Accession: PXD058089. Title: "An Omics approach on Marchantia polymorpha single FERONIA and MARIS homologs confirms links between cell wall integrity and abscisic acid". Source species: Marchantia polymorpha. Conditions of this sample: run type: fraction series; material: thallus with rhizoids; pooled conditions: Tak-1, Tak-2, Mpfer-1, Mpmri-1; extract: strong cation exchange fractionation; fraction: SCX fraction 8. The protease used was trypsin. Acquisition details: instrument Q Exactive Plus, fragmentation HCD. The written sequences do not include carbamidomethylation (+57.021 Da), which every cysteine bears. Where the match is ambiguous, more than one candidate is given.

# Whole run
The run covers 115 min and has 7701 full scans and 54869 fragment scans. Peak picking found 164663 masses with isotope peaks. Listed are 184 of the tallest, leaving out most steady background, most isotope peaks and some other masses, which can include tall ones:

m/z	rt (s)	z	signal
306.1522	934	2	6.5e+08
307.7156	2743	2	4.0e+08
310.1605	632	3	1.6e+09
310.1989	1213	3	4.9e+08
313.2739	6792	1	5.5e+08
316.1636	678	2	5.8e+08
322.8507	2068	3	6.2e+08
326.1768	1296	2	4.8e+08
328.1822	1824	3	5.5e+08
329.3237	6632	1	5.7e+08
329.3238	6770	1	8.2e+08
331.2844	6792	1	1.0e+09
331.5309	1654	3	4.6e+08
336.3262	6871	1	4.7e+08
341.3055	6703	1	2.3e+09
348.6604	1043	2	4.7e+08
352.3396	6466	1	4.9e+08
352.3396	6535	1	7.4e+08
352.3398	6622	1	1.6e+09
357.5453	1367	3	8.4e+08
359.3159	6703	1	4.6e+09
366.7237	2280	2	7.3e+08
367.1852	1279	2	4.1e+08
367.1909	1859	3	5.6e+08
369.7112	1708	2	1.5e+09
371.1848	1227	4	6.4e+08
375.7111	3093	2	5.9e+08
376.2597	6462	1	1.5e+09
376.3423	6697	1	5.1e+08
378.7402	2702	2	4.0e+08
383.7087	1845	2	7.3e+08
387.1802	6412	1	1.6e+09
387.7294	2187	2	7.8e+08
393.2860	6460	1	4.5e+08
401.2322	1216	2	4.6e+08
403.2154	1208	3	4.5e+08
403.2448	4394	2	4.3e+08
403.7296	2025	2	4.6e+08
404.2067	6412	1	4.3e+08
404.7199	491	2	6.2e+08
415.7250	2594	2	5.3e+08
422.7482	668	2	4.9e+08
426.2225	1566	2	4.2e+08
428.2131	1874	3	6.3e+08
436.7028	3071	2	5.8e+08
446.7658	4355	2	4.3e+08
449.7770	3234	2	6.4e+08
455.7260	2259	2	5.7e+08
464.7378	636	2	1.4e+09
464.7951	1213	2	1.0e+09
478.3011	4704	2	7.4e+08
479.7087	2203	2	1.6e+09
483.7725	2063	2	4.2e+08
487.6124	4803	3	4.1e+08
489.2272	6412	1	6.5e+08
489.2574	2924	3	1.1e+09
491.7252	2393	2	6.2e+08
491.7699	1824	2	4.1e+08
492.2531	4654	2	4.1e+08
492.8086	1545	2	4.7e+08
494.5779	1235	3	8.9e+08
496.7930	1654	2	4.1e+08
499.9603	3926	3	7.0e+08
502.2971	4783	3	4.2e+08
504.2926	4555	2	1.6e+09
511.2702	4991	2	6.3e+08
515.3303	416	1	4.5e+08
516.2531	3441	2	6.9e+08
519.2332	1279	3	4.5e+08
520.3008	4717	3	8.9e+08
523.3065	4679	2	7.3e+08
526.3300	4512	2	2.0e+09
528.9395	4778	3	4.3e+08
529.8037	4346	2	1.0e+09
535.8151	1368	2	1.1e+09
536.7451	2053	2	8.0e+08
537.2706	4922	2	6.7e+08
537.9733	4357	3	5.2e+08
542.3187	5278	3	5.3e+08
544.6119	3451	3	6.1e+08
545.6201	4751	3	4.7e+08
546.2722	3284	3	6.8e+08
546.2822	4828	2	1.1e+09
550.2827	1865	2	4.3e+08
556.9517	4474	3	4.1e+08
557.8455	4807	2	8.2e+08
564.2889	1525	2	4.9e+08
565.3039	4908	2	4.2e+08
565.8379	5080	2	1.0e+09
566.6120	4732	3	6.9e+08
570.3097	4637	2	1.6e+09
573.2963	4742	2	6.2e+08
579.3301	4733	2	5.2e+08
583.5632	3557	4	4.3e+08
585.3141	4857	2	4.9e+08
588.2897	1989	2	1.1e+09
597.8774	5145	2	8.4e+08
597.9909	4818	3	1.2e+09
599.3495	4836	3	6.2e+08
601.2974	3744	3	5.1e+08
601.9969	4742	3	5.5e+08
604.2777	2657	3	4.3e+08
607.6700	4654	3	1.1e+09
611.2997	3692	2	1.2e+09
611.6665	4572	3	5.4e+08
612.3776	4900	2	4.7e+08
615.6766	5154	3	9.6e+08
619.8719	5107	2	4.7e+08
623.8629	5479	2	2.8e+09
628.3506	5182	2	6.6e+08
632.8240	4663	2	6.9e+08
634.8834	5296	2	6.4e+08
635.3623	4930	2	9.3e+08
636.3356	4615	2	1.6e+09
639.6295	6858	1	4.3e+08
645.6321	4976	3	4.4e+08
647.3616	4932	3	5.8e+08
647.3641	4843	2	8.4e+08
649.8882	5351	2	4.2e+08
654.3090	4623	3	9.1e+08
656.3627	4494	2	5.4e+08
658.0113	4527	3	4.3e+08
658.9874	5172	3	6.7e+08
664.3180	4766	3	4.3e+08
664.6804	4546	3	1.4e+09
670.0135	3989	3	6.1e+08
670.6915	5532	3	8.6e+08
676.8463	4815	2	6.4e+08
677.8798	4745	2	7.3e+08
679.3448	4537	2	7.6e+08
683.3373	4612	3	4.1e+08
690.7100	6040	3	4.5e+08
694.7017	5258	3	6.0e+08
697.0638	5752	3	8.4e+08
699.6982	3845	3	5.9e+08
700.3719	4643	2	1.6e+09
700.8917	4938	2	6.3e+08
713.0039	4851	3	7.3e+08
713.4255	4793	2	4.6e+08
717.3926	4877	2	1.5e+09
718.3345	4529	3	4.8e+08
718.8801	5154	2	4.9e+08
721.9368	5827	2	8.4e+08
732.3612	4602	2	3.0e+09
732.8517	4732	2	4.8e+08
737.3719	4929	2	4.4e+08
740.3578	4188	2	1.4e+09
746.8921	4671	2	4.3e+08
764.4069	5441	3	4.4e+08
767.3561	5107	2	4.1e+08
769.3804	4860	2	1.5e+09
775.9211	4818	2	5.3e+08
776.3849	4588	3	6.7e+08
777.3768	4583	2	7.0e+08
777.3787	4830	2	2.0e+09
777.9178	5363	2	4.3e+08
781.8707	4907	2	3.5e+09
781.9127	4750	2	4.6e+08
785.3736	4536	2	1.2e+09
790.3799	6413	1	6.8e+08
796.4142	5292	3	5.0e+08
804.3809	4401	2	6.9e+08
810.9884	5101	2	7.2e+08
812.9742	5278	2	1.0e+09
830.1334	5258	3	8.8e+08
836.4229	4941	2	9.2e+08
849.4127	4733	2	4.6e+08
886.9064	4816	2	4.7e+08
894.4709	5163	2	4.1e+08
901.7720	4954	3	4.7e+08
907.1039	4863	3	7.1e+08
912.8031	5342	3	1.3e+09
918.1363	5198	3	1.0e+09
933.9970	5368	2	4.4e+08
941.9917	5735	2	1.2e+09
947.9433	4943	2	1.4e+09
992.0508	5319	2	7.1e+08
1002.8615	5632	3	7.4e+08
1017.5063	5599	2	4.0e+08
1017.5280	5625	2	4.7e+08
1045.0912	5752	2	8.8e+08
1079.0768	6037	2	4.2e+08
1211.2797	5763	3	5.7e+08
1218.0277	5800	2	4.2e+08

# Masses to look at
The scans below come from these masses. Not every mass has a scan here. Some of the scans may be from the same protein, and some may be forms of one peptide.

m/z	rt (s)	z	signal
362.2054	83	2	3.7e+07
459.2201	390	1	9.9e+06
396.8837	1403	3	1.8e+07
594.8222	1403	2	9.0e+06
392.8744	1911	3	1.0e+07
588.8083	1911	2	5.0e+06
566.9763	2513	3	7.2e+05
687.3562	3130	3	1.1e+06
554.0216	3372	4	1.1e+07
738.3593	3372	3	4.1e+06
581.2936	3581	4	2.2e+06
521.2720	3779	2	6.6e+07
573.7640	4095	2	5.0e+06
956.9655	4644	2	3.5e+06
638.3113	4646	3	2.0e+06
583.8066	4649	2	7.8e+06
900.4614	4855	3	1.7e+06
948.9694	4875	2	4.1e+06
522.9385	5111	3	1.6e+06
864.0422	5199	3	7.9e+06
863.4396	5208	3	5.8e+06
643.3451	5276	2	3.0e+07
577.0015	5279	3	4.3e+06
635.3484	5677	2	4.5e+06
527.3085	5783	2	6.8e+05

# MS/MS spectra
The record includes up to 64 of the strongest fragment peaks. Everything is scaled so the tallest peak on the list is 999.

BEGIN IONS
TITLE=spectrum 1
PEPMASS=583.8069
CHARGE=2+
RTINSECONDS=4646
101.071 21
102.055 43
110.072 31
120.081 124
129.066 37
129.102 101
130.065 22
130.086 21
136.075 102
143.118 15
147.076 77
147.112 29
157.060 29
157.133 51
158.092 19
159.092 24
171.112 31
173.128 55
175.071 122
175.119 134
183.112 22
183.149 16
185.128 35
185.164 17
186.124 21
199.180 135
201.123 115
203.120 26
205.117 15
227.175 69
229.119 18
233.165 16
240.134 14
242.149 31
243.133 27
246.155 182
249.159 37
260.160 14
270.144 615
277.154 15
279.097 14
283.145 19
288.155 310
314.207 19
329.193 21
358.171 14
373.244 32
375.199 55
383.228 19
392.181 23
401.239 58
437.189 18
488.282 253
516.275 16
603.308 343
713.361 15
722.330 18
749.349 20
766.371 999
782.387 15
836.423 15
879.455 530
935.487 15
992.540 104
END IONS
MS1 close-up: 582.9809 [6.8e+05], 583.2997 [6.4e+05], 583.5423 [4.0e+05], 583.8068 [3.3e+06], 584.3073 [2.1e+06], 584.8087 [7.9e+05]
Fragment ions: y1 (175.119), y2 (246.155), y3 (375.199), y4 (488.282), y5 (603.308), y6 (766.371), y7 (879.455), y8 (992.540), b2 (175.071), b3 (288.155), b4 (401.239), y1-NH3 (158.092), y3-NH3 (358.171), y6-NH3 (749.349), b2-H2O (157.060), b3-H2O (270.144), b4-H2O (383.228), a2 (147.076), a3 (260.160), a4 (373.244), internal SL-CO (173.128), internal SL-H2O (183.112), internal LL-CO (199.180), internal SL (201.123), internal LL (227.175), internal DL (229.119), internal LE (243.133), internal LY-CO (249.159), internal LY (277.154), internal YD (279.097), internal SLL (314.207), internal LYD (392.181), imm. E (102.055), imm. Y (136.075)
Candidates:
  SSLLYDLEAR, 0.99
Source protein: PGR5-like protein 1A, chloroplastic (Mp_5g09890, A0AAF6BGR2)

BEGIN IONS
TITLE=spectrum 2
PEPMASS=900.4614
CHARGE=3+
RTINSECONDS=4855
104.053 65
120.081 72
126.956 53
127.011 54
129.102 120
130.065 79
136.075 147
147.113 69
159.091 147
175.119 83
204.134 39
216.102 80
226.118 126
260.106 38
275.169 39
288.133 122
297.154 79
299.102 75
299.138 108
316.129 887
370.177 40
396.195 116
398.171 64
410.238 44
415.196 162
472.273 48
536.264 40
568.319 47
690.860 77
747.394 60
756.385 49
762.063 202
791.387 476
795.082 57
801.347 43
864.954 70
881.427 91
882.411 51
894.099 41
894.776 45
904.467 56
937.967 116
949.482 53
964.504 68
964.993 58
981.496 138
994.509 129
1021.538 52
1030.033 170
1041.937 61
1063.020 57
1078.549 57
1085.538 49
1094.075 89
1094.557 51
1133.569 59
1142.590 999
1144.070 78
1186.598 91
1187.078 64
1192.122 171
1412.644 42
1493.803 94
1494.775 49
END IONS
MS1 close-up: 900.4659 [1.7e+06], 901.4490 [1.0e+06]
Fragment ions: y1 (147.113), y2 (204.134), y3 (275.169), y6 (536.264), y9 (791.387), y9 2+ (396.195), y10 (904.467), y18 2+ (881.427), y19 2+ (937.967), y20 2+ (994.509), y21 2+ (1030.033), y22 2+ (1094.075), y23 2+ (1142.590), y23 3+ (762.063), y24 2+ (1192.122), y24 3+ (795.082), b2 (316.129), b3 (415.196), b13 (1493.803), b13 2+ (747.394), y1-H2O (129.102), y21-NH3 2+ (1021.538), y22-NH3 2+ (1085.538), y23-H2O 2+ (1133.569), a2 (288.133), internal PQ (226.118), internal PQA (297.154), internal PQAL (410.238), imm. W (159.091)
Candidates:
  WEVPQALISRPSETEALPSASSSAGK via the M+1 peak, 0.99
Source protein: alpha-glucosidase (AXG93_2210s1050, A0A176VXZ3)

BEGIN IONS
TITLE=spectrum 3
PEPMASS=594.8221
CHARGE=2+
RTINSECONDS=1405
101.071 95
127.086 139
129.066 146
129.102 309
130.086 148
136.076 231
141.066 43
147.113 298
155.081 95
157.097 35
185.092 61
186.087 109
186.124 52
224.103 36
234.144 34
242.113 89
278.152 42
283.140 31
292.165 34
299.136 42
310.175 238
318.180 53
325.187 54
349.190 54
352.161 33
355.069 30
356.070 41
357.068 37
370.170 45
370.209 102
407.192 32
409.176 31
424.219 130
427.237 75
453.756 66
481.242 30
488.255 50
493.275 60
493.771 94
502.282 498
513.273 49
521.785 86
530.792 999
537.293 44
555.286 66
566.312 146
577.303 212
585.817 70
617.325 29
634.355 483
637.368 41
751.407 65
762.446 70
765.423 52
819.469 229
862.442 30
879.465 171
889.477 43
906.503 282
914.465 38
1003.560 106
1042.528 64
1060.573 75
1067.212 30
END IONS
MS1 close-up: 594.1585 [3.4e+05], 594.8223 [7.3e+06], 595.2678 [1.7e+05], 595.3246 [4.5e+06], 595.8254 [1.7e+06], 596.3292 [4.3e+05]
Fragment ions: y1 (147.113), y2 (310.175), y3 (424.219), y5 (634.355), y6 (762.446), y7 (819.469), y8 (906.503), y8 2+ (453.756), y9 (1003.560), y9 2+ (502.282), y10 (1060.573), y10 2+ (530.792), y11 2+ (566.312), b2 (129.066), b3 (186.087), b4 (283.140), b5 (370.170), b7 (555.286), b9 (765.423), b10 (879.465), b11 (1042.528), y1-H2O (129.102), y1-NH3 (130.086), y2-H2O (292.165), y3-NH3 (407.192), y5-NH3 (617.325), y8-NH3 (889.477), y9-H2O 2+ (493.275), y9-NH3 2+ (493.771), y10-H2O 2+ (521.785), b5-H2O (352.161), b10-NH3 (862.442), a2 (101.071), precursor-H2O 2+ (585.817), internal GP-CO (127.086), internal GP (155.081), internal PS-CO (157.097), internal PS (185.092), internal GK (186.124), internal GPS-H2O (224.103), internal GPS (242.113), internal GPSG (299.136), internal PLN (325.187), internal PSGK (370.209), imm. Y (136.076)
Candidates:
  GAGPSGKPLNYK, 0.99
Source protein: Peptidyl-prolyl cis-trans isomerase (Mp_1g21570, A0AAF6ASR4)

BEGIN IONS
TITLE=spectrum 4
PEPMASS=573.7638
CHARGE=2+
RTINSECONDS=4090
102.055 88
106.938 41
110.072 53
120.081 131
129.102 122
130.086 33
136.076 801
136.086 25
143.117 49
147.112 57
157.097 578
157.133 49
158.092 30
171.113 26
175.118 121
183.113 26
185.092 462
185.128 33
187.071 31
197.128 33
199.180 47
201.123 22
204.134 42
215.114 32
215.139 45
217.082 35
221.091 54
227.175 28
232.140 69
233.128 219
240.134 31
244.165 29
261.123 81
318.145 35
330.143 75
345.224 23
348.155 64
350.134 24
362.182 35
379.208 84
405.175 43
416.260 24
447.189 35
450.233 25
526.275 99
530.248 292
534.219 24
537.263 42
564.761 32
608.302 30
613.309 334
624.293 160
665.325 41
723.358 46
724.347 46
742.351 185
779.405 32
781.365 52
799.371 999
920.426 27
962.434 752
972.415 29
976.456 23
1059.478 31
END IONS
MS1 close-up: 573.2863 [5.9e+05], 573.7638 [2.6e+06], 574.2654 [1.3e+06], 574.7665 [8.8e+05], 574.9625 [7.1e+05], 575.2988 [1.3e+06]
Fragment ions: y1 (175.118), y2 (232.140), y3 (379.208), y4 (526.275), y5 (613.309), y6 (742.351), y7 (799.371), y8 (962.434), y9 (1059.478), y9 2+ (530.248), b2 (185.092), b3 (348.155), b4 (405.175), b5 (534.219), b9 (972.415), y1-NH3 (158.092), y2-NH3 (215.114), y3-NH3 (362.182), y6-H2O (724.347), y7-H2O (781.365), b3-H2O (330.143), a2 (157.097), precursor-H2O 2+ (564.761), internal GE (187.071), internal ES (217.082), internal YG (221.091), internal PY-CO (233.128), internal PY (261.123), internal PYG (318.145), internal YGE (350.134), internal PYGE (447.189), imm. E (102.055), imm. F (120.081), imm. Y (136.076)
Candidates:
  SPYGESFFGR, 0.99
Source protein: GDSL esterase/lipase (Mp_5g10170, A0AAF6BGU4)

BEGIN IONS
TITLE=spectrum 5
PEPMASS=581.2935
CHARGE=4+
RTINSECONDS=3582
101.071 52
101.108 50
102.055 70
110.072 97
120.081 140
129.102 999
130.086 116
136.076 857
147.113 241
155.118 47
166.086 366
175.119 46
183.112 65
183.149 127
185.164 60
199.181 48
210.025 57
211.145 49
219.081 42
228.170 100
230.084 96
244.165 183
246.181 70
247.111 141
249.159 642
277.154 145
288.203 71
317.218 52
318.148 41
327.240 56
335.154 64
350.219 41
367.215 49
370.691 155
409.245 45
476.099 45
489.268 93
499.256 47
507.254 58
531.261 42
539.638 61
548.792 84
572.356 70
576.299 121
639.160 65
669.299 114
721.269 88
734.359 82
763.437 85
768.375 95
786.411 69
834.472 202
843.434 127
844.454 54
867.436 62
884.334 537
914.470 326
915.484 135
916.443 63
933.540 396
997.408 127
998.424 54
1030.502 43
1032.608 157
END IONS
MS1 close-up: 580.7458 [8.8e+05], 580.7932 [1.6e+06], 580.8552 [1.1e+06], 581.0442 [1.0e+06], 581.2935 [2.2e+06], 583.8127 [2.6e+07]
Fragment ions: y1 (147.113), y2 (244.165), y5 (489.268), y6 (576.299), y8 (734.359), b3 (350.219), b6 (669.299), b6 2+ (335.154), b7 (768.375), b8 (867.436), b9 (1030.502), b17 2+ (916.443), y1-H2O (129.102), y1-NH3 (130.086), a2 (185.164), imm. K (101.108), imm. E (102.055), imm. H (110.072), imm. Y (136.076)
Candidates:
  VLHGM(+15.99)DVVYKVEAEGTSSGTPK via the M+2 peak, 0.90
Source protein: Peptidyl-prolyl cis-trans isomerase (Mp_1g21570, A0AAF6ASR4)

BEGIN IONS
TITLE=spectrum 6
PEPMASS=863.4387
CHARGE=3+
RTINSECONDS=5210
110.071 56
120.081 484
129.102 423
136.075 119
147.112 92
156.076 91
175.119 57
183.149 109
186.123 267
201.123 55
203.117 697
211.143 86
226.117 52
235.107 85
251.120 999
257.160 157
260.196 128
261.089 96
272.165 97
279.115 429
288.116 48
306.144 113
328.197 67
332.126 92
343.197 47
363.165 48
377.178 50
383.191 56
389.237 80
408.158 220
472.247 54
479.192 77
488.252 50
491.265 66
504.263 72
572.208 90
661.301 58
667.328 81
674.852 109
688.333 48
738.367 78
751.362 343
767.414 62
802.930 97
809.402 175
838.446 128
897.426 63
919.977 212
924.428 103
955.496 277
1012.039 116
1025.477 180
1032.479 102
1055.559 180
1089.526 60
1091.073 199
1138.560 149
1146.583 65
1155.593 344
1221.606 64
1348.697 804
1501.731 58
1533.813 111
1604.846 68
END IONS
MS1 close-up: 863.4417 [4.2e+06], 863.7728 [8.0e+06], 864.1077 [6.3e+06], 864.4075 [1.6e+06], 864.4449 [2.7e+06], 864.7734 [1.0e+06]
Fragment ions: y1 (147.112), y2 (260.196), y3 (389.237), y4 (504.263), y5 (667.328), y6 (738.367), y7 (809.402), y8 (924.428), y9 (1025.477), y10 (1138.560), y12 (1348.697), y12 2+ (674.852), y14 (1533.813), y14 2+ (767.414), y15 (1604.846), y15 2+ (802.930), y16 2+ (838.446), y17 2+ (919.977), y18 2+ (955.496), y19 2+ (1012.039), y20 2+ (1055.559), y21 2+ (1091.073), y22 2+ (1155.593), b2 (279.115), b3 (408.158), b4 (479.192), b23 2+ (1221.606), y1-H2O (129.102), y22-H2O 2+ (1146.583), b6-H2O (661.301), a2 (251.120), internal PI-CO (183.149), internal GK (186.123), internal SL (201.123), internal PI (211.143), internal AY (235.107), internal AGK (257.160), internal ME (261.089), internal EAS (288.116), internal AYA (306.144), internal AAGK (328.197), internal MEA (332.126), internal ASLA (343.197), internal YAAG (363.165), internal AYAA (377.178), imm. F (120.081), imm. Y (136.075)
Candidates:
  FMEASLAYAAGKPILTDAAYDELK, 0.99
Source protein: PGR5-like protein 1A, chloroplastic (Mp_5g09890, A0AAF6BGR2)

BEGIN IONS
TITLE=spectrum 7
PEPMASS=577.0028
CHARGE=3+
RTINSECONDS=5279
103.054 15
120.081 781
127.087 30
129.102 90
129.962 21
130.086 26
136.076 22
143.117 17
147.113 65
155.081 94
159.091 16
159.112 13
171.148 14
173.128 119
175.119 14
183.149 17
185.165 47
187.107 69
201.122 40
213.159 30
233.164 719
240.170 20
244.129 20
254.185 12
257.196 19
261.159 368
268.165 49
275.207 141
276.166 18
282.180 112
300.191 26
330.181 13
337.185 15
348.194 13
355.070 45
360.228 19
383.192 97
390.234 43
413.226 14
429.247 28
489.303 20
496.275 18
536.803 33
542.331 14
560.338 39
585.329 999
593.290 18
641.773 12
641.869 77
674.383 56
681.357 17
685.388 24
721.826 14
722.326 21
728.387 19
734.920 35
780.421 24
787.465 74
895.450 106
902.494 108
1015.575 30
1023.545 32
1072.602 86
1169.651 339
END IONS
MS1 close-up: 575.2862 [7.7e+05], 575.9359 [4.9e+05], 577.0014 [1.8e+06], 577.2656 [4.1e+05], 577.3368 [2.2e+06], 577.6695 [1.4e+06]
Fragment ions: y1 (147.113), y2 (275.207), y3 (390.234), y4 (489.303), y6 (674.383), y7 (787.465), y8 (902.494), y9 (1015.575), y10 (1072.602), y10 2+ (536.803), y11 2+ (585.329), y12 2+ (641.869), y13 2+ (685.388), y14 2+ (734.920), b2 (261.159), b3 (360.228), b5 (560.338), b11 (1169.651), y1-H2O (129.102), y1-NH3 (130.086), y2-H2O (257.196), y3-NH3 2+ (187.107), b4-H2O (429.247), b5-H2O (542.331), a2 (233.164), internal PG-CO (127.087), internal PG (155.081), internal SI-CO (173.128), internal LV-CO (185.165), internal SI (201.122), internal LV (213.159), internal DK (244.129), internal IPG (268.165), internal LVS-H2O (282.180), internal LVS (300.191), internal PGID (383.192), internal PGIDL (496.275), imm. F (120.081)
Candidates:
  FLVSIPGIDLNAVDKK, 0.99
Source protein: Uncharacterized protein (Mp_3g06930, A0AAF6AY61)

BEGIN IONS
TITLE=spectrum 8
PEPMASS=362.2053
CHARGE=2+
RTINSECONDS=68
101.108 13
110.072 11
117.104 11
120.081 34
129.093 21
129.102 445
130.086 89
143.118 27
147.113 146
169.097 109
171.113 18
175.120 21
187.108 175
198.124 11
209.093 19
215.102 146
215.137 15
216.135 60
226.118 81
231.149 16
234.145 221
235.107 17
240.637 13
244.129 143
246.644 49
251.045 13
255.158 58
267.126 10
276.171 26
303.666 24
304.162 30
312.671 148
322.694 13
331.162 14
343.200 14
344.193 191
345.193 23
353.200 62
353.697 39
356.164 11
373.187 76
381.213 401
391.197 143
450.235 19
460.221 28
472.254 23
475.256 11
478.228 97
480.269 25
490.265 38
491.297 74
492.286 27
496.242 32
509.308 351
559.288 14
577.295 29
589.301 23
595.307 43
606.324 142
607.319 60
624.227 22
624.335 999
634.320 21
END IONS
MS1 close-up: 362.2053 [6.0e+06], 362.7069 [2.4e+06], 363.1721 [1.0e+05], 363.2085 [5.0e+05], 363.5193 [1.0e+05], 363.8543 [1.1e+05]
Fragment ions: no assignments
Candidates: no reliable match

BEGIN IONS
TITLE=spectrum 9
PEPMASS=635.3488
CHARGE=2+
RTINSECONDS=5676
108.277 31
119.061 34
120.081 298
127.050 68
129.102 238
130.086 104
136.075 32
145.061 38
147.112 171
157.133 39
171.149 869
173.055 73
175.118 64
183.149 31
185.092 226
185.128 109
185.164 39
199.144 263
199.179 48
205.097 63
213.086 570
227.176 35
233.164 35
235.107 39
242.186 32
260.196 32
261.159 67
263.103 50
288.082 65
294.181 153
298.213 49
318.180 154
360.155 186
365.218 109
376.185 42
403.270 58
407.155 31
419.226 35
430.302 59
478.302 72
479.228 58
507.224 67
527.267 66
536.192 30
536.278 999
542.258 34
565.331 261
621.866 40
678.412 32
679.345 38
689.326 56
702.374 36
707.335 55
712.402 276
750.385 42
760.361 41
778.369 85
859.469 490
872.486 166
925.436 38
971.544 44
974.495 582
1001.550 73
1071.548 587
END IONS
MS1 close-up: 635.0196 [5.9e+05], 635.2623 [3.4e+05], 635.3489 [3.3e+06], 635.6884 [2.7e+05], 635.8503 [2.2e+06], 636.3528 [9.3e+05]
Fragment ions: y1 (147.112), y2 (294.181), y3 (365.218), y4 (478.302), y5 (565.331), y6 (712.402), y7 (859.469), y8 (974.495), y9 (1071.548), y9 2+ (536.278), b2 (199.144), y1-H2O (129.102), y1-NH3 (130.086), a2 (171.149), internal LA-CO (157.133), internal PD-CO (185.092), internal LA (185.128), internal PD (213.086), internal FS (235.107), internal DF (263.103), internal PDF (360.155), internal FSLA (419.226), internal PDFF (507.224), internal PDFFSL (707.335), imm. F (120.081)
Candidates:
  VVPDFFSLAFK, 0.99
Source protein: GDSL esterase/lipase (Mp_5g10170, A0AAF6BGU4)

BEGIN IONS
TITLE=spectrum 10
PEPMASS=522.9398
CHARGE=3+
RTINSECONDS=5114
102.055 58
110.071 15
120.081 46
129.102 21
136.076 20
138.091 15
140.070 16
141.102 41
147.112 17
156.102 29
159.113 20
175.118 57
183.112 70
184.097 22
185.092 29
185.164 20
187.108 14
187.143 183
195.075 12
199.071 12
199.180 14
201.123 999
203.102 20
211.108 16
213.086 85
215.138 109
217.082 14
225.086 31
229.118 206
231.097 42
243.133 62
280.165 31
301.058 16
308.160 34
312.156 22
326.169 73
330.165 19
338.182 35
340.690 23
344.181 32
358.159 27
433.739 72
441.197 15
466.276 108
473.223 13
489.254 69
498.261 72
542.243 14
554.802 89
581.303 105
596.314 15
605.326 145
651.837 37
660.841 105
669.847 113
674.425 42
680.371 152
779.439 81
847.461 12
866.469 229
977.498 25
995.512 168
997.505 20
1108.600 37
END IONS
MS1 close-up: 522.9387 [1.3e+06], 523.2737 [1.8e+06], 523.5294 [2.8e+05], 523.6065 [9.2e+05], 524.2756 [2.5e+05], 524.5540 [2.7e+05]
Fragment ions: y1 (175.118), y2 (338.182), y3 (466.276), y4 (581.303), y5 (680.371), y5 2+ (340.690), y6 (779.439), y7 (866.469), y7 2+ (433.739), y8 (995.512), y8 2+ (498.261), y9 (1108.600), y9 2+ (554.802), y10 2+ (605.326), y11 2+ (669.847), b2 (229.118), b3 (358.159), y8-H2O (977.498), y8-H2O 2+ (489.254), y11-H2O 2+ (660.841), b2-H2O (211.108), b4-H2O (441.197), a2 (201.123), a3 (330.165), internal SV-CO (159.113), internal SV (187.108), internal TL-CO (187.143), internal ES-H2O (199.071), internal ET-CO (203.102), internal ET-H2O (213.086), internal TL (215.138), internal ES (217.082), internal ET (231.097), internal LE (243.133), internal LET-H2O (326.169), internal LET (344.181), internal ETLE (473.223), imm. E (102.055), imm. Y (136.076)
Candidates:
  DLETLESVVDKYR, 0.99
Source protein: alpha-glucosidase (AXG93_2210s1050, A0A176VXZ3)

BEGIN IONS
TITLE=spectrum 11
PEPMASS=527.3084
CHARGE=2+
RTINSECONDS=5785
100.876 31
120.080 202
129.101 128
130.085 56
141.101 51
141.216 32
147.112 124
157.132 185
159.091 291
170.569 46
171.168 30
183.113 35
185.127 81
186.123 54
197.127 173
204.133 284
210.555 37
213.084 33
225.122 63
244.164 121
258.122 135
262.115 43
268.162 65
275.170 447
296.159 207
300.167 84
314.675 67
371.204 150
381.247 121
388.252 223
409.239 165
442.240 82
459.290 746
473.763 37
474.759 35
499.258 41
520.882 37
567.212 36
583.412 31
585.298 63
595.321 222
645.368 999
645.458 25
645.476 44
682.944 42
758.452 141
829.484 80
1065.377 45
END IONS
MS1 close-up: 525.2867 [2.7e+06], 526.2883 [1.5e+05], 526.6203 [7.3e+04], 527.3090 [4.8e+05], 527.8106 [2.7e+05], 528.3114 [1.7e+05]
Fragment ions: y1 (147.112), y2 (204.133), y3 (275.170), y4 (388.252), y5 (459.290), y6 (645.368), y7 (758.452), y8 (829.484), b2 (225.122), b3 (296.159), b4 (409.239), b5 (595.321), y1-H2O (129.101), y1-NH3 (130.085), y2-H2O (186.123), y6-NH3 2+ (314.675), a2 (197.127), a3 (268.162), a4 (381.247), internal IA-CO (157.132), internal IA (185.127), internal WA (258.122), internal LW (300.167), internal ALW (371.204), internal ALWA (442.240), imm. W (159.091)
Candidates:
  (-17.03)-QIALWALAGK, 0.99
Source protein: GDSL esterase/lipase (Mp_5g10170, A0AAF6BGU4)

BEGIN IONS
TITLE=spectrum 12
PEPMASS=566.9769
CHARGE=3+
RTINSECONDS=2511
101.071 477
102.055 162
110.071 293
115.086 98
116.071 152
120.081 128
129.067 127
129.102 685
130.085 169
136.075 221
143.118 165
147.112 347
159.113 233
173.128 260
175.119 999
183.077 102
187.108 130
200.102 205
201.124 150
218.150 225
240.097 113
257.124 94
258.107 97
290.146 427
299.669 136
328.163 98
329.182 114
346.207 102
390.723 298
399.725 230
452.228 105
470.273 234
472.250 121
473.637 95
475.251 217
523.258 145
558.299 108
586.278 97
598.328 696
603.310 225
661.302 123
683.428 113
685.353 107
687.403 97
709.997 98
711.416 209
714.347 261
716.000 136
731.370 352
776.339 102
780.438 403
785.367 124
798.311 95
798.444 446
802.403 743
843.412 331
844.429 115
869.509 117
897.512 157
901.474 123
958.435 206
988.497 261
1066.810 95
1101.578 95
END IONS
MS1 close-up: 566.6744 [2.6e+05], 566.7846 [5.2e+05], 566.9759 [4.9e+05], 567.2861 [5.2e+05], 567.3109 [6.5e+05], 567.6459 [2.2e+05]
Fragment ions: y1 (147.112), y2 (218.150), y3 (346.207), y4 (475.251), y5 (603.310), y6 (731.370), y7 (802.403), y8 (901.474), y9 (988.497), y10 (1101.578), b4 (470.273), b5 (598.328), b5 2+ (299.669), b6 (711.416), b7 (798.444), b7 2+ (399.725), b8 (897.512), y1-H2O (129.102), y1-NH3 (130.085), y2-NH3 (201.124), y3-NH3 (329.182), y5-NH3 (586.278), y6-NH3 (714.347), y7-NH3 (785.367), b7-H2O (780.438), b7-H2O 2+ (390.723), internal SV-CO (159.113), internal SV (187.108), internal AQ (200.102), internal EQ-H2O (240.097), internal QQ (257.124), internal EQ (258.107), internal AQQ (328.163), imm. Q (101.071), imm. E (102.055)
Candidates:
  ARLEQISVAQQEQAK, 0.99
Source protein: Uncharacterized protein (Mp_3g06930, A0AAF6AY61)

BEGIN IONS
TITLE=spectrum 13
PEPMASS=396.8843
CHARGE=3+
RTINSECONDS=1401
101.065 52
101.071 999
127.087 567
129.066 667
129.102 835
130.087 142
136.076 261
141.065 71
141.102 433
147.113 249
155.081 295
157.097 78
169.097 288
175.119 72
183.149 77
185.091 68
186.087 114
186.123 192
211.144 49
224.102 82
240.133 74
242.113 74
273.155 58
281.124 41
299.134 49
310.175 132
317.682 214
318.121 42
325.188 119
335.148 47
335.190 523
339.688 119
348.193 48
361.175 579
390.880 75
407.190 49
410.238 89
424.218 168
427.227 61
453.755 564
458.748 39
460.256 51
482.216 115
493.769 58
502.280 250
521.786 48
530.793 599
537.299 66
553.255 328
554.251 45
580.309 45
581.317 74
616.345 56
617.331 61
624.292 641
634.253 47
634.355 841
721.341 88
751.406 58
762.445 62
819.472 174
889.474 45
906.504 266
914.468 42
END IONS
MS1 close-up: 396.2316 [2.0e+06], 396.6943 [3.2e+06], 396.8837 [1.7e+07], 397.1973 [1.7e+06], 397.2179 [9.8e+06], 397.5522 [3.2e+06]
Same neutral mass as scan 3, in a different charge state and at about the same time. Recurring here: scan 3's y3, y5, y6, y7, y8, y8 2+, y9 2+ and y10 2+.
Fragment ions: y1 (147.113), y2 (310.175), y3 (424.218), y4 (537.299), y5 (634.355), y5 2+ (317.682), y6 (762.445), y7 (819.472), y7 2+ (410.238), y8 (906.504), y8 2+ (453.755), y9 2+ (502.280), y9 3+ (335.190), y10 2+ (530.793), b2 (129.066), b3 (186.087), y1-H2O (129.102), y1-NH3 (130.087), y3-NH3 (407.190), y5-NH3 (617.331), y8-NH3 (889.474), y9-NH3 2+ (493.769), y10-H2O 2+ (521.786), a2 (101.071), precursor-H2O 3+ (390.880), internal GP-CO (127.087), internal GP (155.081), internal PS-CO (157.097), internal PL-CO (183.149), internal PS (185.091), internal GK (186.123), internal PL (211.144), internal GPS-H2O (224.102), internal GPS (242.113), internal SGK (273.155), internal GPSG (299.134), internal PLN (325.188), imm. Y (136.076)
Candidates:
  GAGPSGKPLNYK, 0.99
Source protein: Peptidyl-prolyl cis-trans isomerase (Mp_1g21570, A0AAF6ASR4)

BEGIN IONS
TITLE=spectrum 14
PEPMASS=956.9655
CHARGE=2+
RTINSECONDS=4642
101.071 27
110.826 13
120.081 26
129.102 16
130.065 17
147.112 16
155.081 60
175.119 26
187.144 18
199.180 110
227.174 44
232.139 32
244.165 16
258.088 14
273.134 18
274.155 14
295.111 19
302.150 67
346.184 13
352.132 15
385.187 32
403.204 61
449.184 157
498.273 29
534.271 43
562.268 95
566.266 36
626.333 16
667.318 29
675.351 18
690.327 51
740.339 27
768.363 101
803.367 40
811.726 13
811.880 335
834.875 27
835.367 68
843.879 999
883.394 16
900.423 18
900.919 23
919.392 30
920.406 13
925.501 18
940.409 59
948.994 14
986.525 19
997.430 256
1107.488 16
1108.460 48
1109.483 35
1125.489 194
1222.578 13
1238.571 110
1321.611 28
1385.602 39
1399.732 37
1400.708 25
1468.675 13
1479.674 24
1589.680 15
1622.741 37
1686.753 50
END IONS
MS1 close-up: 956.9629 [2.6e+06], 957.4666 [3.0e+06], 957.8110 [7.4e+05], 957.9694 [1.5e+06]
Fragment ions: y1 (175.119), y2 (232.139), y3 (346.184), y4 (403.204), y5 (566.266), y6 (667.318), y7 (768.363), y8 (883.394), y9 (940.409), y10 (997.430), y11 (1125.489), y12 (1238.571), y13 (1385.602), y16 (1686.753), y16 2+ (843.879), y17 2+ (900.423), b2 (227.174), b6 (675.351), y11-H2O (1107.488), y11-NH3 (1108.460), y13-CH4SO (1321.611), y14-CH4SO (1468.675), y16-CH4SO 2+ (811.880), y16-H2O 2+ (834.875), y16-NH3 2+ (835.367), a2 (199.180), internal PG (155.081), internal FM(+15.99) (295.111), internal PGF (302.150), internal GFM(+15.99) (352.132), internal PGFM(+15.99) (449.184), internal PGFM(+15.99)I (562.268), internal PGFM(+15.99)IQ (690.327), imm. Q (101.071), imm. F (120.081), y17 2+ isotope (900.919)
Candidates:
  IIPGFM(+15.99)IQGGDTTYGNGR, 0.99
Source protein: Peptidyl-prolyl cis-trans isomerase (Mp_1g21570, A0AAF6ASR4)

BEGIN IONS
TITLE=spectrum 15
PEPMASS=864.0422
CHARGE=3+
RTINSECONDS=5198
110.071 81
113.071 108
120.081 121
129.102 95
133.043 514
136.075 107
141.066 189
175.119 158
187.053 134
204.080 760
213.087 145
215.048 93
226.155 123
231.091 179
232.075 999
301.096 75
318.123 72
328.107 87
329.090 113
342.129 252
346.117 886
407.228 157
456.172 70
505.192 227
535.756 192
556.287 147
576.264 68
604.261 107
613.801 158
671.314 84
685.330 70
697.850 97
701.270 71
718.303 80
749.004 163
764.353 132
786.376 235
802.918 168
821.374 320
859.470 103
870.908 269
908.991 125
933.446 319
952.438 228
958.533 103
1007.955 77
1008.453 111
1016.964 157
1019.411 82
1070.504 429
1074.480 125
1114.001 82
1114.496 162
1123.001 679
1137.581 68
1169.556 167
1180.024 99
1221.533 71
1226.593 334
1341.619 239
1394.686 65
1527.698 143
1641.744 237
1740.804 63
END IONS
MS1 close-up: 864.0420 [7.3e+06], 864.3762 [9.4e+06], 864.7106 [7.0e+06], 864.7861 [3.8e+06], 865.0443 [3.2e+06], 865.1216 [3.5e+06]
Fragment ions: y1 (175.119), y4 (556.287), y5 (685.330), y6 (786.376), y7 (933.446), y8 (1070.504), y8 2+ (535.756), y10 (1226.593), y10 2+ (613.801), y11 (1341.619), y11 2+ (671.314), y12 (1527.698), y12 2+ (764.353), y13 (1641.744), y13 2+ (821.374), y14 (1740.804), y14 2+ (870.908), y15 2+ (952.438), y16 2+ (1016.964), y17 2+ (1074.480), y18 2+ (1123.001), y18 3+ (749.004), y19 2+ (1180.024), b2 (232.075), b3 (346.117), y16-H2O 2+ (1007.955), y16-NH3 2+ (1008.453), y18-H2O 2+ (1114.001), y18-NH3 2+ (1114.496), b3-H2O (328.107), b3-NH3 (329.090), a1 (133.043), a2 (204.080), a3 (318.123), internal PD (213.087), internal PDE (342.129), internal NPDE (456.172), internal PDEY (505.192), internal PDEYV (604.261), internal PDEYVN (718.303), imm. H (110.071), imm. F (120.081), imm. Y (136.075)
Candidates:
  CANPDEYVNWDGVHFTEAFYR, 0.99
Source protein: GDSL esterase/lipase (Mp_5g10170, A0AAF6BGU4)

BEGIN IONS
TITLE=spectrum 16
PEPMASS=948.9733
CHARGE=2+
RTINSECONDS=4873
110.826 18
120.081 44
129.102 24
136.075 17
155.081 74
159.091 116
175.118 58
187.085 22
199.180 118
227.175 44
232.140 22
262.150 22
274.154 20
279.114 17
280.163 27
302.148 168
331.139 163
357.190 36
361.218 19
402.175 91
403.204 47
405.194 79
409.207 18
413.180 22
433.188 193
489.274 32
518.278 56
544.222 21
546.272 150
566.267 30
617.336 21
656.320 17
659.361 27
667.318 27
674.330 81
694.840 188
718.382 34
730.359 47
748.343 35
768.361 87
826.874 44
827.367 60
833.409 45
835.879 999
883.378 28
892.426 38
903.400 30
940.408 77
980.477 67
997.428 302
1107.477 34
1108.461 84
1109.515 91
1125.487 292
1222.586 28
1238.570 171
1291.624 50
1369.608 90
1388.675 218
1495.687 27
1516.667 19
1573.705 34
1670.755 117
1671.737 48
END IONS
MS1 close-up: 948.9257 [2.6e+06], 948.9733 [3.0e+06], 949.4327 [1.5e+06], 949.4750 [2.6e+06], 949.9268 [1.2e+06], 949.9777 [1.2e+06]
Compared with scan 14, the neutral mass is about 15.98 Da lighter. Recurring here: that scan's y4, y5, y6, y7, y9, y10, y11 and y12. Moved by the same mass, divided by the ion's charge: that scan's b6 to 659.361, y13 to 1369.608, y16 to 1670.755, y16 2+ to 835.879, y17 2+ to 892.426.
Fragment ions: y1 (175.118), y2 (232.140), y4 (403.204), y5 (566.267), y6 (667.318), y7 (768.361), y9 (940.408), y10 (997.428), y11 (1125.487), y12 (1238.570), y13 (1369.608), y14 (1516.667), y15 (1573.705), y16 (1670.755), y16 2+ (835.879), y17 2+ (892.426), b2 (227.175), b6 (659.361), y11-H2O (1107.477), y11-NH3 (1108.461), y16-H2O 2+ (826.874), y16-NH3 2+ (827.367), a2 (199.180), internal PG (155.081), internal FM (279.114), internal PGF (302.148), internal PGFM (433.188), internal PGFMI (546.272), internal PGFMIQ (674.330), imm. F (120.081), imm. Y (136.075)
Candidates:
  IIPGFMIQGGDTTYGNGR, 0.90
Source protein: Peptidyl-prolyl cis-trans isomerase (Mp_1g21570, A0AAF6ASR4)

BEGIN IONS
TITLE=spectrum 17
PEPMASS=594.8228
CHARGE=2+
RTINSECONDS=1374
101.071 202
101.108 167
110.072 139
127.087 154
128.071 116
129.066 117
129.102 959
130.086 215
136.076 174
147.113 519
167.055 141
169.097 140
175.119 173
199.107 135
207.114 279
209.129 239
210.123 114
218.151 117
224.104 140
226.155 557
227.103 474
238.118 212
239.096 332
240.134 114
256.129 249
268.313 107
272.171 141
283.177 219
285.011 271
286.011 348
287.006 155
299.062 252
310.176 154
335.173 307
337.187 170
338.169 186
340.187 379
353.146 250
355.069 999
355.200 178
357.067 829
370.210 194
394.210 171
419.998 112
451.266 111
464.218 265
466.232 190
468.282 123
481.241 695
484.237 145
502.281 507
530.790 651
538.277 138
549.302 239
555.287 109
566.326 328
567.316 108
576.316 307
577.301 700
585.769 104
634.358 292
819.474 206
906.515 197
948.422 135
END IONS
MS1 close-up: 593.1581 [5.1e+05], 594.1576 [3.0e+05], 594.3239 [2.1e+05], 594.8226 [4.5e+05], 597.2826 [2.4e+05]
Same neutral mass as scan 13, in a different charge state and at about the same time. Recurring here: that scan's b2, y1, y2, y5, y7, y9 2+ and y10 2+.
Fragment ions: y1 (147.113), y2 (310.176), y5 (634.358), y7 (819.474), y9 2+ (502.281), y10 2+ (530.790), b2 (129.066), b7 (555.287), y1-H2O (129.102), y1-NH3 (130.086), a2 (101.071), imm. K (101.108), imm. Y (136.076)
Candidates:
  GAGPSGKPLNYK, 0.99
Source protein: Peptidyl-prolyl cis-trans isomerase (Mp_1g21570, A0AAF6ASR4)

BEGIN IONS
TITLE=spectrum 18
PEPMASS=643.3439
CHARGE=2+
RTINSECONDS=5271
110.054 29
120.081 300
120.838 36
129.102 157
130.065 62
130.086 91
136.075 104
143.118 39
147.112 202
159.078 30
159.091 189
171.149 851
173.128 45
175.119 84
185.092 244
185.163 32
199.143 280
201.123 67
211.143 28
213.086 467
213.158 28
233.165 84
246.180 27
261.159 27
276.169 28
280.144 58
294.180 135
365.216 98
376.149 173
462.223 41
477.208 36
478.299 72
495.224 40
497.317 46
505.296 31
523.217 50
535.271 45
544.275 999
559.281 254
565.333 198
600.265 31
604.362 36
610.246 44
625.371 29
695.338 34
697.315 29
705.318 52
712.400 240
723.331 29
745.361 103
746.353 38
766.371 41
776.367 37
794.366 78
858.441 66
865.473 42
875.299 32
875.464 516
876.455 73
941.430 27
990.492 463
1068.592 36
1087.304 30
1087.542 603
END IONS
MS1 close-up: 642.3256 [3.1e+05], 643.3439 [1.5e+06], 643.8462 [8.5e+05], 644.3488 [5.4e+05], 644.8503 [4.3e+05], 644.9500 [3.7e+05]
Fragment ions: y1 (147.112), y2 (294.180), y3 (365.216), y4 (478.299), y5 (565.333), y6 (712.400), y7 (875.464), y8 (990.492), y9 (1087.542), y9 2+ (544.275), b2 (199.143), y1-H2O (129.102), y1-NH3 (130.086), y2-H2O (276.169), y7-NH3 (858.441), y9-H2O 2+ (535.271), a2 (171.149), internal SL-CO (173.128), internal PD-CO (185.092), internal SL (201.123), internal PD (213.086), internal PDY (376.149), internal PDYF (523.217), internal PDYFS (610.246), internal PDYFSL (723.331), imm. F (120.081), imm. Y (136.075)
Candidates:
  VVPDYFSLAFK, 0.99
Source protein: a variant or close relative of GDSL esterase/lipase (Mp_5g10170, A0AAF6BGU4)

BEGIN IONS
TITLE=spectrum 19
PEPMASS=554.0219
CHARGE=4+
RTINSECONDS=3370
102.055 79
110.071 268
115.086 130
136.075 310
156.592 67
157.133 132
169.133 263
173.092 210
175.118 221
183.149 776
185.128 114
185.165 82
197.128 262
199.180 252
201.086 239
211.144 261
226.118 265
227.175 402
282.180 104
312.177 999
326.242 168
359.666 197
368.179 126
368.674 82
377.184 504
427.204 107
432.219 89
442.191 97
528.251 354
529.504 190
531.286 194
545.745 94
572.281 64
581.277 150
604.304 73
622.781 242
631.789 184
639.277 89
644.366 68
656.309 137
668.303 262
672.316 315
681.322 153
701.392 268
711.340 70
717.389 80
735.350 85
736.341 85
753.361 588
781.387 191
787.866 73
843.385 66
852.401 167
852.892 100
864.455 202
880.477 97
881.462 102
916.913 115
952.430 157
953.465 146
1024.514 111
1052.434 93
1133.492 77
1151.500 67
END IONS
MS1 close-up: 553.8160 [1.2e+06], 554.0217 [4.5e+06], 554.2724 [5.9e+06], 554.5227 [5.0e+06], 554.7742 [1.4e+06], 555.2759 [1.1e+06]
Fragment ions: y1 (175.118), y2 (312.177), y2 2+ (156.592), y3 (427.204), y4 (528.251), y5 (656.309), y6 (753.361), y6 2+ (377.184), y9 (1024.514), y13 2+ (787.866), y15 2+ (916.913), y16 2+ (952.430), b2 (197.128), b12 2+ (681.322), y5-NH3 (639.277), y6-H2O (735.350), y6-NH3 (736.341), y6-H2O 2+ (368.179), y6-NH3 2+ (368.674), y10-H2O 2+ (572.281), y14-H2O 2+ (843.385), b12-H2O 2+ (672.316), a2 (169.133), internal IA-CO (157.133), internal AT (173.092), internal PI-CO (183.149), internal IA (185.128), internal AE (201.086), internal PI (211.144), internal PQ (226.118), internal PIA (282.180), internal PQTD (442.191), imm. E (102.055), imm. H (110.071), imm. Y (136.075)
Candidates:
  VPIAEESYYHATVPQTDHR, 0.99
Source protein: Uncharacterized protein (Mp_3g06930, A0AAF6AY61)

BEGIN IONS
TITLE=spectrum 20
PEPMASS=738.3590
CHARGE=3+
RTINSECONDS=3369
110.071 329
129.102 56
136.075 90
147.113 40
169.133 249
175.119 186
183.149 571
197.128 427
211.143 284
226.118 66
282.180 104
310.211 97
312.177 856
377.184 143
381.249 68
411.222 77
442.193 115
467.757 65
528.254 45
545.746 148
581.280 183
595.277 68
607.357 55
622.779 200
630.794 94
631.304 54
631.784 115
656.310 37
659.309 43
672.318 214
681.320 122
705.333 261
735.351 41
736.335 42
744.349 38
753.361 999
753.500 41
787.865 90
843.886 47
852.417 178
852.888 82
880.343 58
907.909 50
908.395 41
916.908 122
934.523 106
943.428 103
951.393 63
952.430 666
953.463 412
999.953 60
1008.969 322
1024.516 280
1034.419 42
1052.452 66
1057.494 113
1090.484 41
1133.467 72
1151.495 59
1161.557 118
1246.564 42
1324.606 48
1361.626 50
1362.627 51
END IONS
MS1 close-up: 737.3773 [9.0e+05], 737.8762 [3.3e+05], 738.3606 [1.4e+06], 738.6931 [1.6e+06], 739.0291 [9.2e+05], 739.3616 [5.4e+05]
The same neutral mass as scan 19, at another charge and at about the same time. Shared peaks include that scan's y4, y5, y6, y6 2+, y9, y13 2+, y15 2+ and y16 2+.
Fragment ions: y1 (175.119), y2 (312.177), y4 (528.254), y5 (656.310), y6 (753.361), y6 2+ (377.184), y7 (852.417), y8 (953.463), y9 (1024.516), y10 (1161.557), y12 2+ (744.349), y13 2+ (787.865), y15 2+ (916.908), y16 2+ (952.430), y17 2+ (1008.969), y18 2+ (1057.494), y18 3+ (705.333), b2 (197.128), b3 (310.211), b4 (381.249), b10 2+ (595.277), b11 2+ (630.794), b12 (1361.626), b12 2+ (681.320), y6-H2O (735.351), y6-NH3 (736.335), y14-NH3 2+ (843.886), y15-H2O 2+ (907.909), y15-NH3 2+ (908.395), y16-H2O 2+ (943.428), y17-H2O 2+ (999.953), b12-H2O 2+ (672.318), a2 (169.133), internal PI-CO (183.149), internal PI (211.143), internal PQ (226.118), internal PIA (282.180), internal PIAE (411.222), internal PQTD (442.193), imm. H (110.071), imm. Y (136.075), b12 isotope (1362.627)
Candidates:
  VPIAEESYYHATVPQTDHR, 0.99
Source protein: Uncharacterized protein (Mp_3g06930, A0AAF6AY61)

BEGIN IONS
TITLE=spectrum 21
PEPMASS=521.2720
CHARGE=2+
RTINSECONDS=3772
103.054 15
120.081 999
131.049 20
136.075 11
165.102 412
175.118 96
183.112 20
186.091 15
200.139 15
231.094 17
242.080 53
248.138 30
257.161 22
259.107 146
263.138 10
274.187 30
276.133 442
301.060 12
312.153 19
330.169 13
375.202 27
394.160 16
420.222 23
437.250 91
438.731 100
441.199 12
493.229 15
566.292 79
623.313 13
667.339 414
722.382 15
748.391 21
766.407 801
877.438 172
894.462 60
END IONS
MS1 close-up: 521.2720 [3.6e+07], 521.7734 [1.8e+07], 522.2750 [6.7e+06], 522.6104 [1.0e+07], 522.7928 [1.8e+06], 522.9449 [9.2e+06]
Fragment ions: y1 (175.118), y2 (274.187), y3 (437.250), y4 (566.292), y5 (667.339), y6 (766.407), y7 (894.462), b2 (276.133), b3 (375.202), y2-NH3 (257.161), y3-NH3 (420.222), y6-H2O (748.391), y7-NH3 (877.438), y7-H2O 2+ (438.731), b2-NH3 (259.107), a2 (248.138), internal YV (263.138), internal TEY (394.160), internal VTEY (493.229), imm. F (120.081), imm. Y (136.075)
Candidates:
  FQVTEYVR, 0.99
Source protein: GDSL esterase/lipase (Mp_5g10170, A0AAF6BGU4)

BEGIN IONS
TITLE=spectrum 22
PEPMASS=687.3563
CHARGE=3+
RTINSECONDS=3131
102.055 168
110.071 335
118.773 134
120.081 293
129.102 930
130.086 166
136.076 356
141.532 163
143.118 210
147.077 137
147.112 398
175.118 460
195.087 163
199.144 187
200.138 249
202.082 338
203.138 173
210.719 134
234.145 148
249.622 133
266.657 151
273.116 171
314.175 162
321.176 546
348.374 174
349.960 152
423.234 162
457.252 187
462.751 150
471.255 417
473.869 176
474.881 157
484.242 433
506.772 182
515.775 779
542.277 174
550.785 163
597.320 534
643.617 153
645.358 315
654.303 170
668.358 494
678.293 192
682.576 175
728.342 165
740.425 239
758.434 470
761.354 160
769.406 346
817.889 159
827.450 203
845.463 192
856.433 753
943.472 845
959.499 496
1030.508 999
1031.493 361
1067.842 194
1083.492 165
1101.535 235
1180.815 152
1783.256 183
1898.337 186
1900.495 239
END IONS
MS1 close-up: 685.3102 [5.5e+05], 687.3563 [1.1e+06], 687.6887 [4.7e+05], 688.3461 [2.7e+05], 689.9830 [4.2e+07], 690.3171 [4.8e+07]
Fragment ions: y1 (147.112), y2 (234.145), y3 (321.176), y4 (484.242), y5 (597.320), y6 (668.358), y7 (769.406), y8 (856.433), y9 (943.472), y10 (1030.508), y11 (1101.535), b6 (645.358), b7 (758.434), b8 (845.463), b8 2+ (423.234), b9 (959.499), b10 2+ (515.775), y1-H2O (129.102), y1-NH3 (130.086), y11-H2O 2+ (542.277), b6-H2O 2+ (314.175), b7-H2O (740.425), b8-H2O (827.450), b9-H2O 2+ (471.255), b10-H2O 2+ (506.772), b11-NH3 2+ (550.785), internal SN (202.082), internal SNA (273.116), imm. Y (136.076)
Candidates:
  KSVQTTISNASSSTALYSSK, 0.99
Source protein: ACT domain-containing protein (AXG93_2782s1080, A0A176WRQ7)

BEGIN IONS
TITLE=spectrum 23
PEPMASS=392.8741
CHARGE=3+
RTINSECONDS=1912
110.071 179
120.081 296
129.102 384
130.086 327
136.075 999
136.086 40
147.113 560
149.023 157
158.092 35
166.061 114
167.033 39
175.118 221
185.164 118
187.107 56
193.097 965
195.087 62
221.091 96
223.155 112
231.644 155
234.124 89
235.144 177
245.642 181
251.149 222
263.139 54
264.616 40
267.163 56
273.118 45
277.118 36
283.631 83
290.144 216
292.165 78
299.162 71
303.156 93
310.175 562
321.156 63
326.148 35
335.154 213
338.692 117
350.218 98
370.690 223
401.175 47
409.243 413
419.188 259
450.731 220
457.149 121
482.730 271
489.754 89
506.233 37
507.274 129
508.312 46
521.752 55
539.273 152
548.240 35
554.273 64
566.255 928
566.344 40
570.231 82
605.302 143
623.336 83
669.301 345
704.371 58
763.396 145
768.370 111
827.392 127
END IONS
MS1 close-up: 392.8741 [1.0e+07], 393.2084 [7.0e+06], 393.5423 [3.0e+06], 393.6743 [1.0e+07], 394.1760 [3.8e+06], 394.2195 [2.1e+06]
Fragment ions: y1 (147.113), y2 (310.175), y3 (409.243), y4 (508.312), y5 (623.336), y7 (827.392), y8 2+ (482.730), y9 2+ (539.273), b3 (350.218), b5 (554.273), b6 (669.301), b6 2+ (335.154), b7 (768.370), y1-H2O (129.102), y1-NH3 (130.086), y2-H2O (292.165), y7-CH4SO (763.396), y8-CH4SO 2+ (450.731), y9-CH4SO 2+ (507.274), b6-CH4SO (605.302), b6-H2O 2+ (326.148), b7-CH4SO (704.371), a2 (185.164), internal HG (195.087), internal LH-CO (223.155), internal VY-CO (235.144), internal LH (251.149), internal VY (263.139), internal HGM(+15.99)D (457.149), imm. H (110.071), imm. Y (136.075)
Candidates:
  VLHGM(+15.99)DVVYK, 0.99
Source protein: Peptidyl-prolyl cis-trans isomerase (Mp_1g21570, A0AAF6ASR4)

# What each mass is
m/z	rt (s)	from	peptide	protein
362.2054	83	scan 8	unknown	-
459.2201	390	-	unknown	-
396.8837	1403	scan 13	GAGPSGKPLNYK	Peptidyl-prolyl cis-trans isomerase (A0AAF6ASR4)
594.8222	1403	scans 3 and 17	GAGPSGKPLNYK	Peptidyl-prolyl cis-trans isomerase (A0AAF6ASR4)
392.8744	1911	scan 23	VLHGM(+15.99)DVVYK	Peptidyl-prolyl cis-trans isomerase (A0AAF6ASR4)
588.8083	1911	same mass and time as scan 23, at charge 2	VLHGM(+15.99)DVVYK	Peptidyl-prolyl cis-trans isomerase (A0AAF6ASR4)
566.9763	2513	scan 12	ARLEQISVAQQEQAK	Uncharacterized protein (A0AAF6AY61)
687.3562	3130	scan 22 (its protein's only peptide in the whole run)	KSVQTTISNASSSTALYSSK	ACT domain-containing protein (A0A176WRQ7) (rests on one peptide)
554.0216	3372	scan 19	VPIAEESYYHATVPQTDHR	Uncharacterized protein (A0AAF6AY61)
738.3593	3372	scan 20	VPIAEESYYHATVPQTDHR	Uncharacterized protein (A0AAF6AY61)
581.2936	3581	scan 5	VLHGM(+15.99)DVVYKVEAEGTSSGTPK via the M+2 peak	Peptidyl-prolyl cis-trans isomerase (A0AAF6ASR4)
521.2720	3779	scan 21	FQVTEYVR	GDSL esterase/lipase (A0AAF6BGU4)
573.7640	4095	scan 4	SPYGESFFGR	GDSL esterase/lipase (A0AAF6BGU4)
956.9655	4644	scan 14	IIPGFM(+15.99)IQGGDTTYGNGR	Peptidyl-prolyl cis-trans isomerase (A0AAF6ASR4)
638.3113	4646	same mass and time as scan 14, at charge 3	IIPGFM(+15.99)IQGGDTTYGNGR	Peptidyl-prolyl cis-trans isomerase (A0AAF6ASR4)
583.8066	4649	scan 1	SSLLYDLEAR	PGR5-like protein 1A, chloroplastic (A0AAF6BGR2)
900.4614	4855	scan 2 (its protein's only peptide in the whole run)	WEVPQALISRPSETEALPSASSSAGK via the M+1 peak	alpha-glucosidase (A0A176VXZ3) (rests on one peptide)
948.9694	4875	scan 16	IIPGFMIQGGDTTYGNGR	Peptidyl-prolyl cis-trans isomerase (A0AAF6ASR4)
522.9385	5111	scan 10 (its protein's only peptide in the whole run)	DLETLESVVDKYR	alpha-glucosidase (A0A176VXZ3) (rests on one peptide)
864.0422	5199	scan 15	CANPDEYVNWDGVHFTEAFYR	GDSL esterase/lipase (A0AAF6BGU4)
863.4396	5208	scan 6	FMEASLAYAAGKPILTDAAYDELK	PGR5-like protein 1A, chloroplastic (A0AAF6BGR2)
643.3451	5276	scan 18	VVPDYFSLAFK	a variant or close relative of GDSL esterase/lipase (A0AAF6BGU4)
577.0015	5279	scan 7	FLVSIPGIDLNAVDKK	Uncharacterized protein (A0AAF6AY61)
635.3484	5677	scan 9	VVPDFFSLAFK	GDSL esterase/lipase (A0AAF6BGU4)
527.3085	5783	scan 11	(-17.03)-QIALWALAGK	GDSL esterase/lipase (A0AAF6BGU4)

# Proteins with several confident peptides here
- Scans 1 and 6: 2 peptides of PGR5-like protein 1A, chloroplastic (Mp_5g09890, A0AAF6BGR2). These scans cover residues 150-173 and 312-321 of its 345 residues.
- Scans 2 and 10: 2 peptides of alpha-glucosidase (AXG93_2210s1050, A0A176VXZ3). These scans cover residues 92-117 and 298-310 of its 891 residues.
- Scans 3, 5, 13, 14, 16, 17 and 23: 4 peptides of Peptidyl-prolyl cis-trans isomerase (Mp_1g21570, A0AAF6ASR4). These scans cover residues 81-92, 99-116 and 175-196 of its 209 residues.
- Scans 4, 9, 11, 15, 18 and 21: 6 peptides of GDSL esterase/lipase (Mp_5g10170, A0AAF6BGU4) or of its close relatives.
- Scans 7, 12, 19 and 20: 3 peptides of Uncharacterized protein (Mp_3g06930, A0AAF6AY61). These scans cover residues 52-66, 192-207 and 653-671 of its 863 residues.